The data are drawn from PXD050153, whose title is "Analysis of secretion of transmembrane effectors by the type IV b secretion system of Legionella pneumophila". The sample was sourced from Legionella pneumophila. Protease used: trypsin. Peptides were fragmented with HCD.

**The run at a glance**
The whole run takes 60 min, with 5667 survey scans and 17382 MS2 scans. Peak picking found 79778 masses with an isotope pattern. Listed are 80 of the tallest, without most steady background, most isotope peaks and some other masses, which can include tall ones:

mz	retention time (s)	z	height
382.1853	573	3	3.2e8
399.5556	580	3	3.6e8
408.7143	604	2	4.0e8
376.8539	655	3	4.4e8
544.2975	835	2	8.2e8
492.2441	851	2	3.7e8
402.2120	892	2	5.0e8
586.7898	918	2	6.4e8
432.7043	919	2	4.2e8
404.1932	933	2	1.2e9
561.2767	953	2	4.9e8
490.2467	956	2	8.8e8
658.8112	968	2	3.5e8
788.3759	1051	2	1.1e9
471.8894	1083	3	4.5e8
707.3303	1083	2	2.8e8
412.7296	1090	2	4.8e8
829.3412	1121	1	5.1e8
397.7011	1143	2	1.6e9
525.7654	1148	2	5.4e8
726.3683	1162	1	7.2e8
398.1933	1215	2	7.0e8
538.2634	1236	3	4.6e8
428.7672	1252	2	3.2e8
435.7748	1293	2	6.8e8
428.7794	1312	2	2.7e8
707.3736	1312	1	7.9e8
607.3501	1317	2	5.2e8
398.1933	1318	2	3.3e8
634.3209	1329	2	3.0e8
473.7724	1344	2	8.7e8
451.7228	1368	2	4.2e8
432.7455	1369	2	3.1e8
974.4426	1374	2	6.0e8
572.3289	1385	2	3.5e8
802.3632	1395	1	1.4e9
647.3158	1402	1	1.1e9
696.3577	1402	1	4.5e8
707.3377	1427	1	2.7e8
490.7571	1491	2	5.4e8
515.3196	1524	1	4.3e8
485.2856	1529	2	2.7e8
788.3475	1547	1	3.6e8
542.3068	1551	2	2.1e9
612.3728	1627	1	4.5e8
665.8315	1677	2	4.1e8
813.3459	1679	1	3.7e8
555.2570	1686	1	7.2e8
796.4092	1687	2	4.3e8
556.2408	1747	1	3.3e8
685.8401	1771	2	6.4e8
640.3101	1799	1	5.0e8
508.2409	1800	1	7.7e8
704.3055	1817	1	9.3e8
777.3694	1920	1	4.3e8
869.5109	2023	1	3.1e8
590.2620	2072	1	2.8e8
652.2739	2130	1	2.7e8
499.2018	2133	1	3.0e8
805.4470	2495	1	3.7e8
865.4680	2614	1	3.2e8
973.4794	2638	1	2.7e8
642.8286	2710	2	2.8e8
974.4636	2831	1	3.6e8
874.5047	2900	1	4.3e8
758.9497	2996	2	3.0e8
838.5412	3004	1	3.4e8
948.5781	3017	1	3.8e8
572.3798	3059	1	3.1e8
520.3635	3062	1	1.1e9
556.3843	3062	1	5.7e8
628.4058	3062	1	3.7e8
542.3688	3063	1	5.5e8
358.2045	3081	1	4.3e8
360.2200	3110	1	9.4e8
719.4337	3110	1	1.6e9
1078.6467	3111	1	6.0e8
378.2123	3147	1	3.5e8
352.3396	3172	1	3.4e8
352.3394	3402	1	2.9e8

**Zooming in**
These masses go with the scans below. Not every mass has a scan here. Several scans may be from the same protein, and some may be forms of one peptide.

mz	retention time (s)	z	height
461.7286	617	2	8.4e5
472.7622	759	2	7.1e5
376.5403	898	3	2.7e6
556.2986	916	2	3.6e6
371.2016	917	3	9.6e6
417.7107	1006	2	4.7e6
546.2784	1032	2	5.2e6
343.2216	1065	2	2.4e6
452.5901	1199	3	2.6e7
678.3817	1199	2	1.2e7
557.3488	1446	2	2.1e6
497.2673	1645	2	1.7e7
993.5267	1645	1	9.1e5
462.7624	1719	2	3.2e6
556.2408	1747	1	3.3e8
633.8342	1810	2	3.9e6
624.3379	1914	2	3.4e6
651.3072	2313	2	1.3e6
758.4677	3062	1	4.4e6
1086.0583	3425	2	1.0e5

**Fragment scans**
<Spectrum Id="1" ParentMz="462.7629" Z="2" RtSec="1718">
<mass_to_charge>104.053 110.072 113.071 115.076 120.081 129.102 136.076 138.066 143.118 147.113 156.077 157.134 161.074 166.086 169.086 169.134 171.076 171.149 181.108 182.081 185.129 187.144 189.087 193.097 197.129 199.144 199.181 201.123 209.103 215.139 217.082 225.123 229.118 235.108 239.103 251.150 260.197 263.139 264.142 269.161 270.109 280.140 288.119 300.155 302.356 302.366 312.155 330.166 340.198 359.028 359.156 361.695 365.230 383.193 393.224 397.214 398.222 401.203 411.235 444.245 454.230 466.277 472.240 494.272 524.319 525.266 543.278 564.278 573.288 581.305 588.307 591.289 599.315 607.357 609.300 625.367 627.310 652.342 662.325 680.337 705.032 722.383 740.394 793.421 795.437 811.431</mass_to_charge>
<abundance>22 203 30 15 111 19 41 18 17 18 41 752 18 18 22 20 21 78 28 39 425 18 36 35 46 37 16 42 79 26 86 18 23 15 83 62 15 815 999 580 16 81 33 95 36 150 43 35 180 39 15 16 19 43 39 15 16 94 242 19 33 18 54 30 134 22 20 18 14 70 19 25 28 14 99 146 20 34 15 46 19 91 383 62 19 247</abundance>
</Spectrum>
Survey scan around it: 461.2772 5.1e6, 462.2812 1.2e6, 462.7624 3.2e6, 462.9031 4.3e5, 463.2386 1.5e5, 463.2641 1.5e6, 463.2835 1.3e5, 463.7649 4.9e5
Putative IDs:
  LADTIAAHL - 0.99
From: Lon protease (lon, A0A128JGR0)
Fragment annotation: 110.072: immonium H; 157.134: a2; 181.108: int AH-CO; 185.129: b2; 187.144: int TI-CO; 189.087: int DT-CO; 197.129: int TI-H2O; 209.103: int AH; 215.139: int TI; 217.082: int DT; 251.150: y2-H2O; 269.161: y2; 270.109: int ADT-H2O; 280.140: int AAH; 288.119: int ADT; 300.155: b3; 312.155: int DTI-H2O; 330.166: int DTI; 340.198: y3; 361.695: y7-H2O²⁺; 383.193: b4-H2O; 393.224: y4-H2O; 397.214: b8²⁺; 401.203: b4; 411.235: y4; 524.319: y5; 607.357: y6-H2O; 625.367: y6; 722.383: y7-H2O; 740.394: y7; 793.421: b8; 811.431: y8

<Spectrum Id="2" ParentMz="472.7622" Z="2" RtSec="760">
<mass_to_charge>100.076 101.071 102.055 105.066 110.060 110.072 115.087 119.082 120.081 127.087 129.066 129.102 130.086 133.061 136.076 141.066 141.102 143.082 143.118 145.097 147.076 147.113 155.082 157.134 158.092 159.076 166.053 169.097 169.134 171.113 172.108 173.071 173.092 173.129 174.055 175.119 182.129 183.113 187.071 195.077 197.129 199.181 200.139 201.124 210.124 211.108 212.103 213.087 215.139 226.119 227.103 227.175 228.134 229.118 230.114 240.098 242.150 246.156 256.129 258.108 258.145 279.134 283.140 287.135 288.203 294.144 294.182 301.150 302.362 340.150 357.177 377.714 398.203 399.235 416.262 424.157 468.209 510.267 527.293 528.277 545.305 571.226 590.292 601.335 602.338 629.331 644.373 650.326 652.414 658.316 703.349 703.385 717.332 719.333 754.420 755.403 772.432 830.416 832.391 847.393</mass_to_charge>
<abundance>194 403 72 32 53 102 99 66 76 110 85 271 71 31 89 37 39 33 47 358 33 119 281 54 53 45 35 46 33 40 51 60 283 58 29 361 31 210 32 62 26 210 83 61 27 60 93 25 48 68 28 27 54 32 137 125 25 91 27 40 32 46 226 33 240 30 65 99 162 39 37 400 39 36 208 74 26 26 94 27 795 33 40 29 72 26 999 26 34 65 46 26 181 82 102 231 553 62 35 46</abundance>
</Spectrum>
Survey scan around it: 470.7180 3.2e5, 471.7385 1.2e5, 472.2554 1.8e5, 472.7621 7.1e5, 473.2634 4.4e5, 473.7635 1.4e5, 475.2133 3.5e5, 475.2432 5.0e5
Putative IDs:
  ATQVEQLR - 0.99
From: Signal peptide peptidase SppA (Protease IV) (lpg0855, Q5ZX77)
Fragment annotation: 101.071: immonium Q; 102.055: immonium E; 145.097: a2; 155.082: b2-H2O; 158.092: y1-NH3; 173.092: b2; 175.119: y1; 200.139: int QV-CO; 201.124: int VE-CO; 211.108: int VE-H2O; 212.103: int TQ-H2O; 228.134: int QV; 229.118: int VE; 230.114: int TQ; 240.098: int EQ-H2O; 242.150: int QL; 258.108: int EQ; 283.140: b3-H2O; 288.203: y2; 301.150: b3; 357.177: int QVE; 377.714: y6-H2O²⁺; 399.235: y3-NH3; 416.262: y3; 527.293: y4-H2O; 528.277: y4-NH3; 545.305: y4; 644.373: y5; 754.420: y6-H2O; 755.403: y6-NH3; 772.432: y6

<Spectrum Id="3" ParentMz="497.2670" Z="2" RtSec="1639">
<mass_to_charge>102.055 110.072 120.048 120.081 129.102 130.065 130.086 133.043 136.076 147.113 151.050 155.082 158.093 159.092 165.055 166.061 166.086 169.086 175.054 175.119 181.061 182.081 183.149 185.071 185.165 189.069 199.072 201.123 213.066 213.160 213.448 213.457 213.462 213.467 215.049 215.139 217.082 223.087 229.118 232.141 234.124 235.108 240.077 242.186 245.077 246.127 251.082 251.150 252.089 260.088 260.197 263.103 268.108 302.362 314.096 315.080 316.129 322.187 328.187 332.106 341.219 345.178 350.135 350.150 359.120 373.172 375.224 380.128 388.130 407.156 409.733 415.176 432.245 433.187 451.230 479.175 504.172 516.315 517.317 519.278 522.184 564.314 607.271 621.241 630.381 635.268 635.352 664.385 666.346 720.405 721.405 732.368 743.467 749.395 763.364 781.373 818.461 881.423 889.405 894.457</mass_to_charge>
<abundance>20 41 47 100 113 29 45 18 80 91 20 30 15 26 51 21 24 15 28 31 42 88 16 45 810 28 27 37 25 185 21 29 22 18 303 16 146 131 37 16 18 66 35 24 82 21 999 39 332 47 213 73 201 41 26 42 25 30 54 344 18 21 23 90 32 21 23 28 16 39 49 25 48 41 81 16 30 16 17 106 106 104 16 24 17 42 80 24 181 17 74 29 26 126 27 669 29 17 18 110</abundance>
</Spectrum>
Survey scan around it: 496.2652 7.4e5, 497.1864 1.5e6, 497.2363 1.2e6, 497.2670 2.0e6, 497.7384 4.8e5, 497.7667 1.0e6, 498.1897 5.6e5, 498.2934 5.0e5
Putative IDs:
  VIDFSGDIK - 0.99
From: Signal peptide peptidase SppA (Protease IV) (lpg0855, Q5ZX77)
Fragment annotation: 120.081: immonium F; 129.102: y1-H2O; 130.086: y1-NH3; 147.113: y1; 185.165: a2; 213.160: b2; 242.186: y2-H2O; 260.088: int SGD; 260.197: y2; 328.187: b3; 350.135: int DFS; 373.172: int SGDI; 375.224: y3; 407.156: int DFSG; 432.245: y4; 519.278: y5; 666.346: y6; 763.364: y7-H2O; 781.373: y7; 894.457: y8

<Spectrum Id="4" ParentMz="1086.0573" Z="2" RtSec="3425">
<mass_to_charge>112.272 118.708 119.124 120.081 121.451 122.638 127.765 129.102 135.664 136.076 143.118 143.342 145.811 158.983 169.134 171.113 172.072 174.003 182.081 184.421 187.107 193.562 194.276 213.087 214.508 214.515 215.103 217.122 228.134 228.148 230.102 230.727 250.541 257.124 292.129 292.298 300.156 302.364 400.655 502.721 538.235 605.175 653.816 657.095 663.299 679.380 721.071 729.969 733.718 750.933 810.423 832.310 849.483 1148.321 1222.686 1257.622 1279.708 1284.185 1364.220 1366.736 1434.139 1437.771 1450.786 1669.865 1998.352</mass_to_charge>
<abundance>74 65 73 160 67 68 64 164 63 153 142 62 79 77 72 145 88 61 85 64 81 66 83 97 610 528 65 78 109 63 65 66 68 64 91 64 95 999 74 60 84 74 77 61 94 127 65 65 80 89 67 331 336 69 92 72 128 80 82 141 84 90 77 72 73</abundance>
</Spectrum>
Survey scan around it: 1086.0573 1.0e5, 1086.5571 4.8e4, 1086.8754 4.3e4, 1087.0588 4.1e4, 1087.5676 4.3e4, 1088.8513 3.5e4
Putative IDs: no confident match

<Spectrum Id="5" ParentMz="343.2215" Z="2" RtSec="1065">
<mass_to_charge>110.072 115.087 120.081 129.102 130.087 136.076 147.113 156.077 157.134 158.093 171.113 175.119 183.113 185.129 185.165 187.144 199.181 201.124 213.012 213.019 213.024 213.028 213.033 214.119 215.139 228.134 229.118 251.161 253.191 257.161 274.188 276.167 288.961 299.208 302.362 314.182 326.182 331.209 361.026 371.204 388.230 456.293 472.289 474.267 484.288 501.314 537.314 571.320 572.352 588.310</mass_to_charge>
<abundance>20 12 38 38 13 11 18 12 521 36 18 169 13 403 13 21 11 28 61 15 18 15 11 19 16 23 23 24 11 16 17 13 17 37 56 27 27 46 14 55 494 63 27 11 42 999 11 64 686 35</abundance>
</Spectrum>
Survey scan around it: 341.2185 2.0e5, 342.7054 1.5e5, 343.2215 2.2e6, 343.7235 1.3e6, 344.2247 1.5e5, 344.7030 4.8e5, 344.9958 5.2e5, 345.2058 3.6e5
Putative IDs:
  IALGGVR - 0.98
From: Lon protease (lon, A0A128JGR0)
Fragment annotation: 157.134: a2; 158.093: y1-NH3; 171.113: int LG; 175.119: y1; 185.129: b2; 214.119: int GGV; 228.134: int LGG; 251.161: y5²⁺; 257.161: y2-NH3; 274.188: y2; 314.182: y3-NH3; 331.209: y3; 371.204: y4-NH3; 388.230: y4; 484.288: y5-NH3; 501.314: y5; 572.352: y6

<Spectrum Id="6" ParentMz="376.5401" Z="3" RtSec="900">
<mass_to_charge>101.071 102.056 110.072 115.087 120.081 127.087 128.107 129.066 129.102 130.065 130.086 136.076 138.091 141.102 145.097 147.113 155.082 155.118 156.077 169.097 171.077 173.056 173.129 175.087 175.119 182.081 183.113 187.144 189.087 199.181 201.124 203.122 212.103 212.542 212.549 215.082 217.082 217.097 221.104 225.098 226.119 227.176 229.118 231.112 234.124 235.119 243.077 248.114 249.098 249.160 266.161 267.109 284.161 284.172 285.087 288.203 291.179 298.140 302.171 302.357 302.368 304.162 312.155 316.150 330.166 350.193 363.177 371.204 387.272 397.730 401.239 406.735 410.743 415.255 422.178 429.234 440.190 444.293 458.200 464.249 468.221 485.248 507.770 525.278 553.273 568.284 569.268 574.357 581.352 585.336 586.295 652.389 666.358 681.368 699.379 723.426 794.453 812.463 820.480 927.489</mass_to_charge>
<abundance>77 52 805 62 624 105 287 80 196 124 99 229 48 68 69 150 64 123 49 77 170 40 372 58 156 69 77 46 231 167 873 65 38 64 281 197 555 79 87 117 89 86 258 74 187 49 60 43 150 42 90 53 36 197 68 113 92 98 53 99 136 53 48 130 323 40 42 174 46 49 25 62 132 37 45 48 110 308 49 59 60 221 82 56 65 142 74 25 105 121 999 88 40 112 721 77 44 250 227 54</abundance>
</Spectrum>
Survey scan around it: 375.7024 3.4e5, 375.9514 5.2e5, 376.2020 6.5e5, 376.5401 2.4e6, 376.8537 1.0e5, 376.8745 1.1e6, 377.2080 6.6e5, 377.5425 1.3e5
Putative IDs:
  VTDLLTNSHK - 0.99
From: Porin family protein (JBJ86_06125, A0AAN5PF81)
Fragment annotation: 110.072: immonium H; 129.102: y1-H2O; 130.086: y1-NH3; 147.113: y1; 173.129: a2; 183.113: b2-H2O; 189.087: int TD-CO; 199.181: int LL-CO; 201.124: b2; 217.082: int TD; 225.098: int SH; 227.176: int LL; 229.118: int DL; 234.124: y4-H2O²⁺; 266.161: y2-H2O; 284.172: y2; 298.140: b3-H2O; 312.155: int TDL-H2O; 316.150: b3; 330.166: int TDL; 350.193: y6²⁺; 371.204: y3; 397.730: y7-H2O²⁺; 401.239: a4; 406.735: y7²⁺; 429.234: b4; 440.190: int TNSH; 464.249: y8²⁺; 468.221: y4-NH3; 485.248: y4; 568.284: y5-H2O; 569.268: y5-NH3; 586.295: y5; 681.368: y6-H2O; 699.379: y6; 794.453: y7-H2O; 812.463: y7; 927.489: y8

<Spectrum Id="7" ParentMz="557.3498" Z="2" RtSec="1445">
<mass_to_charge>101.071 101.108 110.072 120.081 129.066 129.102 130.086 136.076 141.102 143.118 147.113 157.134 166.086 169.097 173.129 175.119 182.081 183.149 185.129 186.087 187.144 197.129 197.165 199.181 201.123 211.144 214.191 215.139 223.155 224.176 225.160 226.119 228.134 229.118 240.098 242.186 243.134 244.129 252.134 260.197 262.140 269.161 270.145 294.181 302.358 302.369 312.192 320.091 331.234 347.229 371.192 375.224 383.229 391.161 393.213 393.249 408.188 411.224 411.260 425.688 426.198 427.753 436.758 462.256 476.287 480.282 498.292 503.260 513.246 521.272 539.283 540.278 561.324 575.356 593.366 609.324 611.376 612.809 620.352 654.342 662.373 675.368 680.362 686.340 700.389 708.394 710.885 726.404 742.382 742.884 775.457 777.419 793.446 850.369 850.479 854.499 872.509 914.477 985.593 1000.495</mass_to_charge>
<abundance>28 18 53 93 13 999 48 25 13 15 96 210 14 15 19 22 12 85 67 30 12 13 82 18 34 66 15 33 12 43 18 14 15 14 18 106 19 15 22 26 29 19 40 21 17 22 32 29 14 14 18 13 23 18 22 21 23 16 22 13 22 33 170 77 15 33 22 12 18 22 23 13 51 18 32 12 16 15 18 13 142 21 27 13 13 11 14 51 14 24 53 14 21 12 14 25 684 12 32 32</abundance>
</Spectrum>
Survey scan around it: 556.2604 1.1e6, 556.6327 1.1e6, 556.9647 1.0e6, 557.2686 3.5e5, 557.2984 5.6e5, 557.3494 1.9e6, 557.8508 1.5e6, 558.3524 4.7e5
Putative IDs:
  KIPLTVSIDK - 0.99
From: Signal peptide peptidase SppA (Protease IV) (lpg0855, Q5ZX77)
Fragment annotation: 101.108: a1; 129.102: y1-H2O; 130.086: y1-NH3; 147.113: y1; 214.191: a2; 224.176: b2-H2O; 225.160: b2-NH3; 242.186: b2; 244.129: y2-H2O; 262.140: y2; 294.181: int PLT-H2O; 312.192: int PLT; 375.224: y3; 411.260: int PLTV; 427.753: y8-H2O²⁺; 436.758: y8²⁺; 462.256: y4; 498.292: int PLTVS; 561.324: y5; 611.376: int PLTVSI; 662.373: y6; 775.457: y7; 854.499: y8-H2O; 872.509: y8; 985.593: y9

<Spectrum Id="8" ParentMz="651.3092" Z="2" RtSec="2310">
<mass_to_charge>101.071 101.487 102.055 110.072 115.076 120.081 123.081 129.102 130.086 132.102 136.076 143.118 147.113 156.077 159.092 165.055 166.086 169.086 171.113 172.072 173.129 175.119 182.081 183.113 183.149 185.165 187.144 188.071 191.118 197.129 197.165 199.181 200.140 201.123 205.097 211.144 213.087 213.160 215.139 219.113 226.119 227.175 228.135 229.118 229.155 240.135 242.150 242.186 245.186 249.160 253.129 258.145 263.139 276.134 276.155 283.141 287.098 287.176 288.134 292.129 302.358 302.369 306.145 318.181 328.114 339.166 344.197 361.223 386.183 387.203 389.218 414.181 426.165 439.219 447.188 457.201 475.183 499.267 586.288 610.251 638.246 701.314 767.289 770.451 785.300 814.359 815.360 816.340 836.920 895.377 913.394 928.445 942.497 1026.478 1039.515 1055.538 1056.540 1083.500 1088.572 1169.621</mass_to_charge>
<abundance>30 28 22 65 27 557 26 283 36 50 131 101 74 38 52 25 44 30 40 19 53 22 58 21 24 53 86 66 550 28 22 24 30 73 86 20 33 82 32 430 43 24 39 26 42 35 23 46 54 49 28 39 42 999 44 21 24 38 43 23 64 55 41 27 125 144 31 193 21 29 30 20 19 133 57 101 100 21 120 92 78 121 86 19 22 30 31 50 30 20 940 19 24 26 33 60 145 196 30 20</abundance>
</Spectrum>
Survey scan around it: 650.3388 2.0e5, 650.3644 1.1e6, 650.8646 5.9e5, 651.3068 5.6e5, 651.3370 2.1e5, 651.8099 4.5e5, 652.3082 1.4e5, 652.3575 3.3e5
Putative IDs:
  AFGLPDDFYEK - 0.99
From: Lon protease (lon, A0A128JGR0)
Fragment annotation: 102.055: immonium E; 120.081: immonium F; 129.102: y1-H2O; 130.086: y1-NH3; 136.076: immonium Y; 143.118: int GL-CO; 147.113: y1; 171.113: int GL; 183.149: int LP-CO; 191.118: a2; 205.097: int FG; 211.144: int LP; 213.087: int PD; 219.113: b2; 258.145: y2-H2O; 276.134: b3; 276.155: y2; 318.181: int FGL; 328.114: int PDD; 361.223: a4; 389.218: b4; 426.165: int DFY; 439.219: y3; 457.201: y7²⁺; 475.183: int PDDF; 586.288: y4; 638.246: int PDDFY; 701.314: y5; 767.289: int PDDFYE; 816.340: y6; 895.377: y7-H2O; 913.394: y7; 1026.478: y8; 1083.500: y9

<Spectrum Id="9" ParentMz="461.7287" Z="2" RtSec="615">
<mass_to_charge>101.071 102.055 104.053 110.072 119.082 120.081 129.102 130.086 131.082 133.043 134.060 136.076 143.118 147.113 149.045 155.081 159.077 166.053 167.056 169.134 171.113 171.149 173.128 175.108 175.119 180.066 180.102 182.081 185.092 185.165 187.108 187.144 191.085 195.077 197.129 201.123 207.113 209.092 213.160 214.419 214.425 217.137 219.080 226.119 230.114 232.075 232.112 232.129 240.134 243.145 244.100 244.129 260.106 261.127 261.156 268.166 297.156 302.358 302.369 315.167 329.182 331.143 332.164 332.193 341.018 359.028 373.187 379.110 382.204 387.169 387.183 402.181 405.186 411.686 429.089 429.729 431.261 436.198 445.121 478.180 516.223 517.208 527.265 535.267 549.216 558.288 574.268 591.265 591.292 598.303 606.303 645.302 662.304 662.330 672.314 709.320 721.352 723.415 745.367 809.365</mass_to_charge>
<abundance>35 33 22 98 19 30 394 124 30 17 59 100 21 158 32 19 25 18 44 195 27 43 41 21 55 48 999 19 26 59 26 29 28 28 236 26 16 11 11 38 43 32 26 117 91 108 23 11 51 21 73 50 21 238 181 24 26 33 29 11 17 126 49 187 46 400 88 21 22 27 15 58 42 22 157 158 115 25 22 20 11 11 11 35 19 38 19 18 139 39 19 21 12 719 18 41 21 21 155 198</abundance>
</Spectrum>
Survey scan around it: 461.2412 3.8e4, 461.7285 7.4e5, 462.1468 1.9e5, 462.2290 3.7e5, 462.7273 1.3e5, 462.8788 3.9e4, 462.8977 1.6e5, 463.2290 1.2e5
Putative IDs:
  LM[Oxidation]AC[Carbamidomethyl]VANK - 0.99
From: Signal peptide peptidase SppA (Protease IV) (lpg0855, Q5ZX77)
Fragment annotation: 104.053: immonium M; 129.102: y1-H2O; 130.086: y1-NH3; 133.043: immonium C(cam); 147.113: y1; 197.129: b2-CH4SO; 243.145: y2-H2O; 244.129: y2-NH3; 261.127: b2; 261.156: y2; 268.166: b3-CH4SO; 315.167: y3-NH3; 331.143: int AC[Carbamidomethyl]V; 332.164: b3; 332.193: y3; 373.187: y7-CH4SO²⁺; 379.110: int M[Oxidation]AC[Carbamidomethyl]; 402.181: int AC[Carbamidomethyl]VA; 405.186: y7²⁺; 429.729: precursor-CH4SO²⁺; 431.261: y4; 478.180: int M[Oxidation]AC[Carbamidomethyl]V; 527.265: b5-CH4SO; 574.268: y5-NH3; 591.265: b5; 591.292: y5; 598.303: b6-CH4SO; 645.302: y6-NH3; 662.304: b6; 662.330: y6; 745.367: y7-CH4SO; 809.365: y7

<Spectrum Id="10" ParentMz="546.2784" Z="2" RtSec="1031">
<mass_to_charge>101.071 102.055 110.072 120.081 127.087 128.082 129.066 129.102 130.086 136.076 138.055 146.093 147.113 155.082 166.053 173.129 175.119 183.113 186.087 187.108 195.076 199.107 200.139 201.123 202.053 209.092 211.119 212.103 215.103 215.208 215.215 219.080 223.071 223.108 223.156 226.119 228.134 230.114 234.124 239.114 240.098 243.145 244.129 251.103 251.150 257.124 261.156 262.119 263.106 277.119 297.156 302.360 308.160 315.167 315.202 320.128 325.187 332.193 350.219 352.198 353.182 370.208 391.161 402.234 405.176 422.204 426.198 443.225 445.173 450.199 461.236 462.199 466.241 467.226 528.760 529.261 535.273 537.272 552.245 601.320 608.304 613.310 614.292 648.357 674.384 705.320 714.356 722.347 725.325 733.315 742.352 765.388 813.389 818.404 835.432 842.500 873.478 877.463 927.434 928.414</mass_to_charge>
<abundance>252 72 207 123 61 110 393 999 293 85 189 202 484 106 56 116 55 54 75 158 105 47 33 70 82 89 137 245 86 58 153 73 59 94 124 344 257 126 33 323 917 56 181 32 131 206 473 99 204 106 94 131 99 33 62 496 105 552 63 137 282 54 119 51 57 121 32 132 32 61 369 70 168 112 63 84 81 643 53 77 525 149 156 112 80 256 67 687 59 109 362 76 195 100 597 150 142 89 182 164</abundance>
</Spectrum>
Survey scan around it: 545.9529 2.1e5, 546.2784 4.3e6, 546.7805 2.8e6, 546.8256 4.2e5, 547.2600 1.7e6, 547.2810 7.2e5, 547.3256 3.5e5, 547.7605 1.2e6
Putative IDs:
  QQLNFEANK - 0.99
From: Porin family protein (JBJ86_06125, A0AAN5PF81)
Fragment annotation: 101.071: a1; 102.055: immonium E; 120.081: immonium F; 129.102: y1-H2O; 130.086: y1-NH3; 147.113: y1; 186.087: int AN; 200.139: int LN-CO; 228.134: int LN; 234.124: int NF-CO; 239.114: b2-H2O; 240.098: b2-NH3; 243.145: y2-H2O; 244.129: y2-NH3; 257.124: b2; 261.156: y2; 262.119: int NF; 277.119: int FE; 315.167: y3-NH3; 332.193: y3; 352.198: b3-H2O; 353.182: b3-NH3; 370.208: b3; 391.161: int NFE; 443.225: y4-H2O; 461.236: y4; 462.199: int NFEA; 466.241: b4-H2O; 467.226: b4-NH3; 537.272: precursor-H2O²⁺; 608.304: y5; 613.310: b5-H2O; 614.292: b5-NH3; 705.320: y6-NH3; 722.347: y6; 742.352: b6-H2O; 813.389: b7-H2O; 818.404: y7-NH3; 835.432: y7; 927.434: b8-H2O; 928.414: b8-NH3

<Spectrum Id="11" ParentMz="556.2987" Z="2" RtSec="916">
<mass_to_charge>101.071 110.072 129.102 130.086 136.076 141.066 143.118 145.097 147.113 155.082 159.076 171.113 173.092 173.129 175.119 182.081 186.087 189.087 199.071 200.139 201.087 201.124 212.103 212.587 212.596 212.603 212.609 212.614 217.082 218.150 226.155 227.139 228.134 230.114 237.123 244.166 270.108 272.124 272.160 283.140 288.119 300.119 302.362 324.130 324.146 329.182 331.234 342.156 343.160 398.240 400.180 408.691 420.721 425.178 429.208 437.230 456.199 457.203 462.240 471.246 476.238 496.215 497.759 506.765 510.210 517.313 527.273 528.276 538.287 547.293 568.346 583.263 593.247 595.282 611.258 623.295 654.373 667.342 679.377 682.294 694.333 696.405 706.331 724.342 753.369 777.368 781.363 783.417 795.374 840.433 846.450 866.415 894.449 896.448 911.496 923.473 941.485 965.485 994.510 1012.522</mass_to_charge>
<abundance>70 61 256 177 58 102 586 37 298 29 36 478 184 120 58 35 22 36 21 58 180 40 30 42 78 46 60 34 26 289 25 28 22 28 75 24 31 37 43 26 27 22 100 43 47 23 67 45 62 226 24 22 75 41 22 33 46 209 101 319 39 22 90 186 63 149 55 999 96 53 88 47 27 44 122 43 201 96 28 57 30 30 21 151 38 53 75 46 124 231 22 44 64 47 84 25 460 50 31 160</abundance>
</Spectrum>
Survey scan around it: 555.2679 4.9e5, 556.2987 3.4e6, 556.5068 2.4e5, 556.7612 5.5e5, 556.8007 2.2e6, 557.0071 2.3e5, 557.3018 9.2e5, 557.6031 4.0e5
Putative IDs:
  VATGEHWIAK - 0.99
From: Signal peptide peptidase SppA (Protease IV) (lpg0855, Q5ZX77)
Fragment annotation: 110.072: immonium H; 129.102: y1-H2O; 130.086: y1-NH3; 141.066: int TG-H2O; 143.118: a2; 145.097: int AT-CO; 147.113: y1; 155.082: int AT-H2O; 159.076: int TG; 171.113: b2; 173.092: int AT; 200.139: y2-H2O; 201.124: y2-NH3; 212.103: int ATG-H2O; 218.150: y2; 230.114: int ATG; 244.166: a3; 270.108: int TGE-H2O; 272.160: b3; 288.119: int TGE; 324.130: int GEH; 324.146: int HW; 329.182: b4; 331.234: y3; 420.721: y7²⁺; 425.178: int TGEH; 437.230: int HWI; 462.240: y8-H2O²⁺; 471.246: y8²⁺; 497.759: y9-H2O²⁺; 506.765: y9²⁺; 510.210: int GEHW; 517.313: y4; 547.293: precursor-H2O²⁺; 595.282: b6; 654.373: y5; 753.369: a7; 781.363: b7; 783.417: y6; 840.433: y7; 894.449: b8; 923.473: y8-H2O; 941.485: y8; 965.485: b9; 994.510: y9-H2O; 1012.522: y9

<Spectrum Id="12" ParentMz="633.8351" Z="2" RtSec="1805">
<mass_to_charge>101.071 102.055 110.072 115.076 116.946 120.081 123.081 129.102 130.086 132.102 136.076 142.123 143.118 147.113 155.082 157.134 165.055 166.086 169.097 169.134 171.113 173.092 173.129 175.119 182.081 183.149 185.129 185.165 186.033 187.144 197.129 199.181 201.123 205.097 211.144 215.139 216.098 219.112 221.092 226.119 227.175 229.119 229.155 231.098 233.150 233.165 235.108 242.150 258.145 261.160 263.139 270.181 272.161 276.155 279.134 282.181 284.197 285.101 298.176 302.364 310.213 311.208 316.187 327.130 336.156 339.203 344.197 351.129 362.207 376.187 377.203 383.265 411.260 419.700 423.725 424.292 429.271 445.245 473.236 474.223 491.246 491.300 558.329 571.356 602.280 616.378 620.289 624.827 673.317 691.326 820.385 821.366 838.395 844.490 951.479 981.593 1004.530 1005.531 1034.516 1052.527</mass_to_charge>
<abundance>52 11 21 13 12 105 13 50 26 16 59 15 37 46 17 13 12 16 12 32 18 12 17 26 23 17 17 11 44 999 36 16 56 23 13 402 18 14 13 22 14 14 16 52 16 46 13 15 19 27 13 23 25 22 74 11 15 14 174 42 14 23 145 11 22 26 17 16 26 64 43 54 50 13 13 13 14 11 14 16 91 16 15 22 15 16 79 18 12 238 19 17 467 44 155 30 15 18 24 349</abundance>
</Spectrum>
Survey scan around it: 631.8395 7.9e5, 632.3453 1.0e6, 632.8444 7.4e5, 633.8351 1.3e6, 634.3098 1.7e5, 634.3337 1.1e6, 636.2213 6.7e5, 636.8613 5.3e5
Putative IDs:
  TLTLFAENTEK - 0.99
From: Signal peptide peptidase SppA (Protease IV) (lpg0855, Q5ZX77)
Fragment annotation: 102.055: immonium E; 120.081: immonium F; 129.102: y1-H2O; 130.086: y1-NH3; 147.113: y1; 187.144: a2; 197.129: b2-H2O; 215.139: b2; 216.098: int NT; 219.112: int FA; 231.098: int TE; 233.165: int LF-CO; 258.145: y2-H2O; 261.160: int LF; 276.155: y2; 298.176: b3-H2O; 316.187: b3; 344.197: int TLF-H2O; 362.207: int TLF; 377.203: y3; 411.260: b4-H2O; 419.700: y7²⁺; 429.271: b4; 473.236: y4-H2O; 474.223: y4-NH3; 491.246: y4; 558.329: b5-H2O; 602.280: y5-H2O; 620.289: y5; 624.827: precursor-H2O²⁺; 673.317: y6-H2O; 691.326: y6; 820.385: y7-H2O; 821.366: y7-NH3; 838.395: y7; 951.479: y8; 1034.516: y9-H2O; 1052.527: y9

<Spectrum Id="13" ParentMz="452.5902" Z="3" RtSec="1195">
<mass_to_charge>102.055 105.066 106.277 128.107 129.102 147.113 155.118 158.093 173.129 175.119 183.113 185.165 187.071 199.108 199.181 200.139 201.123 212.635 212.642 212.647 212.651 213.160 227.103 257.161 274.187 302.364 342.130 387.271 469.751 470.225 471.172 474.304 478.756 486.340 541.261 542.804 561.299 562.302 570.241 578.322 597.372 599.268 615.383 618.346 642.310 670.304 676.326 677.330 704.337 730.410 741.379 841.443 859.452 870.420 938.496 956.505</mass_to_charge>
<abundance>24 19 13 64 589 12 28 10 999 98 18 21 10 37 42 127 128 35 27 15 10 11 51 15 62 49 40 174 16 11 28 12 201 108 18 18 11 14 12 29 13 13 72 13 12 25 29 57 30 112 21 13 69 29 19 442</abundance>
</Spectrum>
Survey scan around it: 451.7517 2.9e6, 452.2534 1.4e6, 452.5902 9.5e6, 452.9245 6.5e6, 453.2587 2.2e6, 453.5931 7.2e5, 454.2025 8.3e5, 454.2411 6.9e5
Putative IDs:
  SIAKPEDEVLVR - 0.99
From: Signal peptide peptidase SppA (Protease IV) (lpg0855, Q5ZX77)
Fragment annotation: 102.055: immonium E; 158.093: y1-NH3; 173.129: a2; 175.119: y1; 183.113: b2-H2O; 185.165: int VL-CO; 199.108: int PE-CO; 200.139: int AK; 201.123: b2; 213.160: int VL; 227.103: int PE; 257.161: y2-NH3; 274.187: y2; 342.130: int PED; 387.271: y3; 469.751: y8-H2O²⁺; 470.225: int KPED; 471.172: int PEDE; 478.756: y8²⁺; 486.340: y4; 542.804: y9²⁺; 570.241: int PEDEV; 578.322: y10²⁺; 597.372: y5-H2O; 615.383: y5; 730.410: y6; 741.379: b7; 841.443: y7-H2O; 859.452: y7; 870.420: b8; 938.496: y8-H2O; 956.505: y8

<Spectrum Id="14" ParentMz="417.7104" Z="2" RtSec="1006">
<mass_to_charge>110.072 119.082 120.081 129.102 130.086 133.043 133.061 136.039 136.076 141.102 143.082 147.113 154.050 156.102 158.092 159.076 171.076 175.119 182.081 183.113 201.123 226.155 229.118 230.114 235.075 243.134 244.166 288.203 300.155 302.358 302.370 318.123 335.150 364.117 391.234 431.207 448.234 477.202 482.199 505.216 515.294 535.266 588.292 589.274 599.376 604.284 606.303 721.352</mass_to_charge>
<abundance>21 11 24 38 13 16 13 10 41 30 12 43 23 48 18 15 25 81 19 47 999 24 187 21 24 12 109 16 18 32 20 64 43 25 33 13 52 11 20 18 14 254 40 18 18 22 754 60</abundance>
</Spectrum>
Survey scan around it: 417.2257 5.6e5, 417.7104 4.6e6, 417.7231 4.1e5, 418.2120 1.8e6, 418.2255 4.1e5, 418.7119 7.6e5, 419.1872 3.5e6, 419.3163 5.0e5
Putative IDs:
  DIASIC[Carbamidomethyl]R - 0.98
From: Lon protease (lon, A0A128JGR0)
Fragment annotation: 133.043: immonium C(cam); 158.092: y1-NH3; 159.076: int AS; 175.119: y1; 201.123: a2; 229.118: b2; 300.155: b3; 318.123: y2-NH3; 335.150: y2; 431.207: y3-NH3; 448.234: y3; 535.266: y4; 588.292: y5-H2O; 589.274: y5-NH3; 606.303: y5

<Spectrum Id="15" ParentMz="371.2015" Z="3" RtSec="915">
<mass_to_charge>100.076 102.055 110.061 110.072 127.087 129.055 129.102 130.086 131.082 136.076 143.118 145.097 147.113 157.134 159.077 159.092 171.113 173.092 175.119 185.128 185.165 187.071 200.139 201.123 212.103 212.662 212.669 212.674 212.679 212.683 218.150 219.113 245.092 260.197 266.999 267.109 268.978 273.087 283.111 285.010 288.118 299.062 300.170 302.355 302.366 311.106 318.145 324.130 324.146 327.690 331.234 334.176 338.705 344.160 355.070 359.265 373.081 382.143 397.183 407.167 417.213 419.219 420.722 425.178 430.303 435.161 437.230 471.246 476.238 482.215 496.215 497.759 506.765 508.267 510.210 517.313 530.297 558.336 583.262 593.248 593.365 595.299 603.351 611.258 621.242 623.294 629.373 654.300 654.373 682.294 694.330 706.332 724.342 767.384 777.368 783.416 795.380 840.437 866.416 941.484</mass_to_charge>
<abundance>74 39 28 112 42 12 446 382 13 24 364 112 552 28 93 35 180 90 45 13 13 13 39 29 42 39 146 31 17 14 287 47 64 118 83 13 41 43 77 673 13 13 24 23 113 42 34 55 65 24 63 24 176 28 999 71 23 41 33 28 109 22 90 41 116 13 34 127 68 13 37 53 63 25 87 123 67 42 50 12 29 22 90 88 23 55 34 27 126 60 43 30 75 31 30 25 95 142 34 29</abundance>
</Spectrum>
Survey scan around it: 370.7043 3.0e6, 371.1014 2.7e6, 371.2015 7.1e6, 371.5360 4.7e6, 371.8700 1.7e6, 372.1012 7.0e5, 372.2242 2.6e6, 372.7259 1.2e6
Same neutral mass as scan 11, at another charge and at about the same time. Shared peaks include that scan's y4, y5, y6, y7, y7²⁺, y8, y8²⁺ and y9²⁺.
Putative IDs:
  VATGEHWIAK - 0.99
From: Signal peptide peptidase SppA (Protease IV) (lpg0855, Q5ZX77)
Fragment annotation: 102.055: immonium E; 110.072: immonium H; 129.102: y1-H2O; 130.086: y1-NH3; 143.118: a2; 147.113: y1; 159.092: immonium W; 171.113: b2; 200.139: y2-H2O; 201.123: y2-NH3; 218.150: y2; 288.118: int TGE; 324.130: int GEH; 327.690: y5²⁺; 331.234: y3; 420.722: y7²⁺; 425.178: int TGEH; 437.230: int HWI; 471.246: y8²⁺; 497.759: y9-H2O²⁺; 506.765: y9²⁺; 508.267: int HWIA; 510.210: int GEHW; 517.313: y4; 654.373: y5; 783.416: y6; 840.437: y7; 941.484: y8

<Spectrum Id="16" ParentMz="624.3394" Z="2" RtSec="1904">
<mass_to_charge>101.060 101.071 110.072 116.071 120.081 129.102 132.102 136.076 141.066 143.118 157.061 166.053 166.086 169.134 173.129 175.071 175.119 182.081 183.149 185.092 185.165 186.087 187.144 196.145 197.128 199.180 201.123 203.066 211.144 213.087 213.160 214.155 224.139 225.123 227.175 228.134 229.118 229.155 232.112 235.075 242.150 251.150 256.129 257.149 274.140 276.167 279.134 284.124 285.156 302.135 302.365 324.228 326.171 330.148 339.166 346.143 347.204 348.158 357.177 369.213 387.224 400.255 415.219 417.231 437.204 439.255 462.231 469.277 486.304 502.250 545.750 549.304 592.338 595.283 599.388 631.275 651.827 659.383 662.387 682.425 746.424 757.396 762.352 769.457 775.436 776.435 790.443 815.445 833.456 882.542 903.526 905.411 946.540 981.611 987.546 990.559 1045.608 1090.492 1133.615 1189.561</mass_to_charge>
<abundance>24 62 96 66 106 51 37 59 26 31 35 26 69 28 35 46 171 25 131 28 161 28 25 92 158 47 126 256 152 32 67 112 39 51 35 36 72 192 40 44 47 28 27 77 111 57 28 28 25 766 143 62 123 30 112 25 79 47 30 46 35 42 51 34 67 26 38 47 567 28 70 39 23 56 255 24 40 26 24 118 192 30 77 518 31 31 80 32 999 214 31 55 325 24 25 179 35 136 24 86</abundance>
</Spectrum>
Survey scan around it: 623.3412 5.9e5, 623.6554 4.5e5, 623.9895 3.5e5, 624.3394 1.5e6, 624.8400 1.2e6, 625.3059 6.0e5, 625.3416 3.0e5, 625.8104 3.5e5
Putative IDs: unknown

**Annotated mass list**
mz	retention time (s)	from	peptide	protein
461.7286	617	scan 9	LM[Oxidation]AC[Carbamidomethyl]VANK	Signal peptide peptidase SppA (Protease IV) (Q5ZX77)
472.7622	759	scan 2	ATQVEQLR	Signal peptide peptidase SppA (Protease IV) (Q5ZX77)
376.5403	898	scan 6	VTDLLTNSHK	Porin family protein (A0AAN5PF81)
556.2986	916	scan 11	VATGEHWIAK	Signal peptide peptidase SppA (Protease IV) (Q5ZX77)
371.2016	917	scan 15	VATGEHWIAK	Signal peptide peptidase SppA (Protease IV) (Q5ZX77)
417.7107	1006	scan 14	DIASIC[Carbamidomethyl]R	lon
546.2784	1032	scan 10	QQLNFEANK	Porin family protein (A0AAN5PF81)
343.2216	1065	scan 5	IALGGVR	lon
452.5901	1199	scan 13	SIAKPEDEVLVR	Signal peptide peptidase SppA (Protease IV) (Q5ZX77)
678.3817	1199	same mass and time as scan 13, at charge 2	SIAKPEDEVLVR	Signal peptide peptidase SppA (Protease IV) (Q5ZX77)
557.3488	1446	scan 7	KIPLTVSIDK	Signal peptide peptidase SppA (Protease IV) (Q5ZX77)
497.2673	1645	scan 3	VIDFSGDIK	Signal peptide peptidase SppA (Protease IV) (Q5ZX77)
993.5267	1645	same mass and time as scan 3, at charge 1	VIDFSGDIK	Signal peptide peptidase SppA (Protease IV) (Q5ZX77)
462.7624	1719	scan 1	LADTIAAHL	lon
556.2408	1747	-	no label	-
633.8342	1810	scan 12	TLTLFAENTEK	Signal peptide peptidase SppA (Protease IV) (Q5ZX77)
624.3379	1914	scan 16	no label	-
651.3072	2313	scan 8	AFGLPDDFYEK	lon
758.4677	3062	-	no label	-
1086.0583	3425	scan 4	no label	-

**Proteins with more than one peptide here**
- Scans 1, 5, 8 and 14: 4 peptides of Lon protease (lon, A0A128JGR0). These scans cover residues 174-182, 389-395, 556-562 and 663-673 of its 816 residues.
- Scans 2, 3, 7, 9, 11, 12, 13 and 15: 7 peptides of Signal peptide peptidase SppA (Protease IV) (lpg0855, Q5ZX77). These scans cover residues 94-110, 118-129, 154-163, 171-178, 221-231 and 263-272 of its 326 residues.
- Scans 6 and 10: 2 peptides of Porin family protein (JBJ86_06125, A0AAN5PF81). These scans cover residues 97-106 and 118-126 of its 281 residues.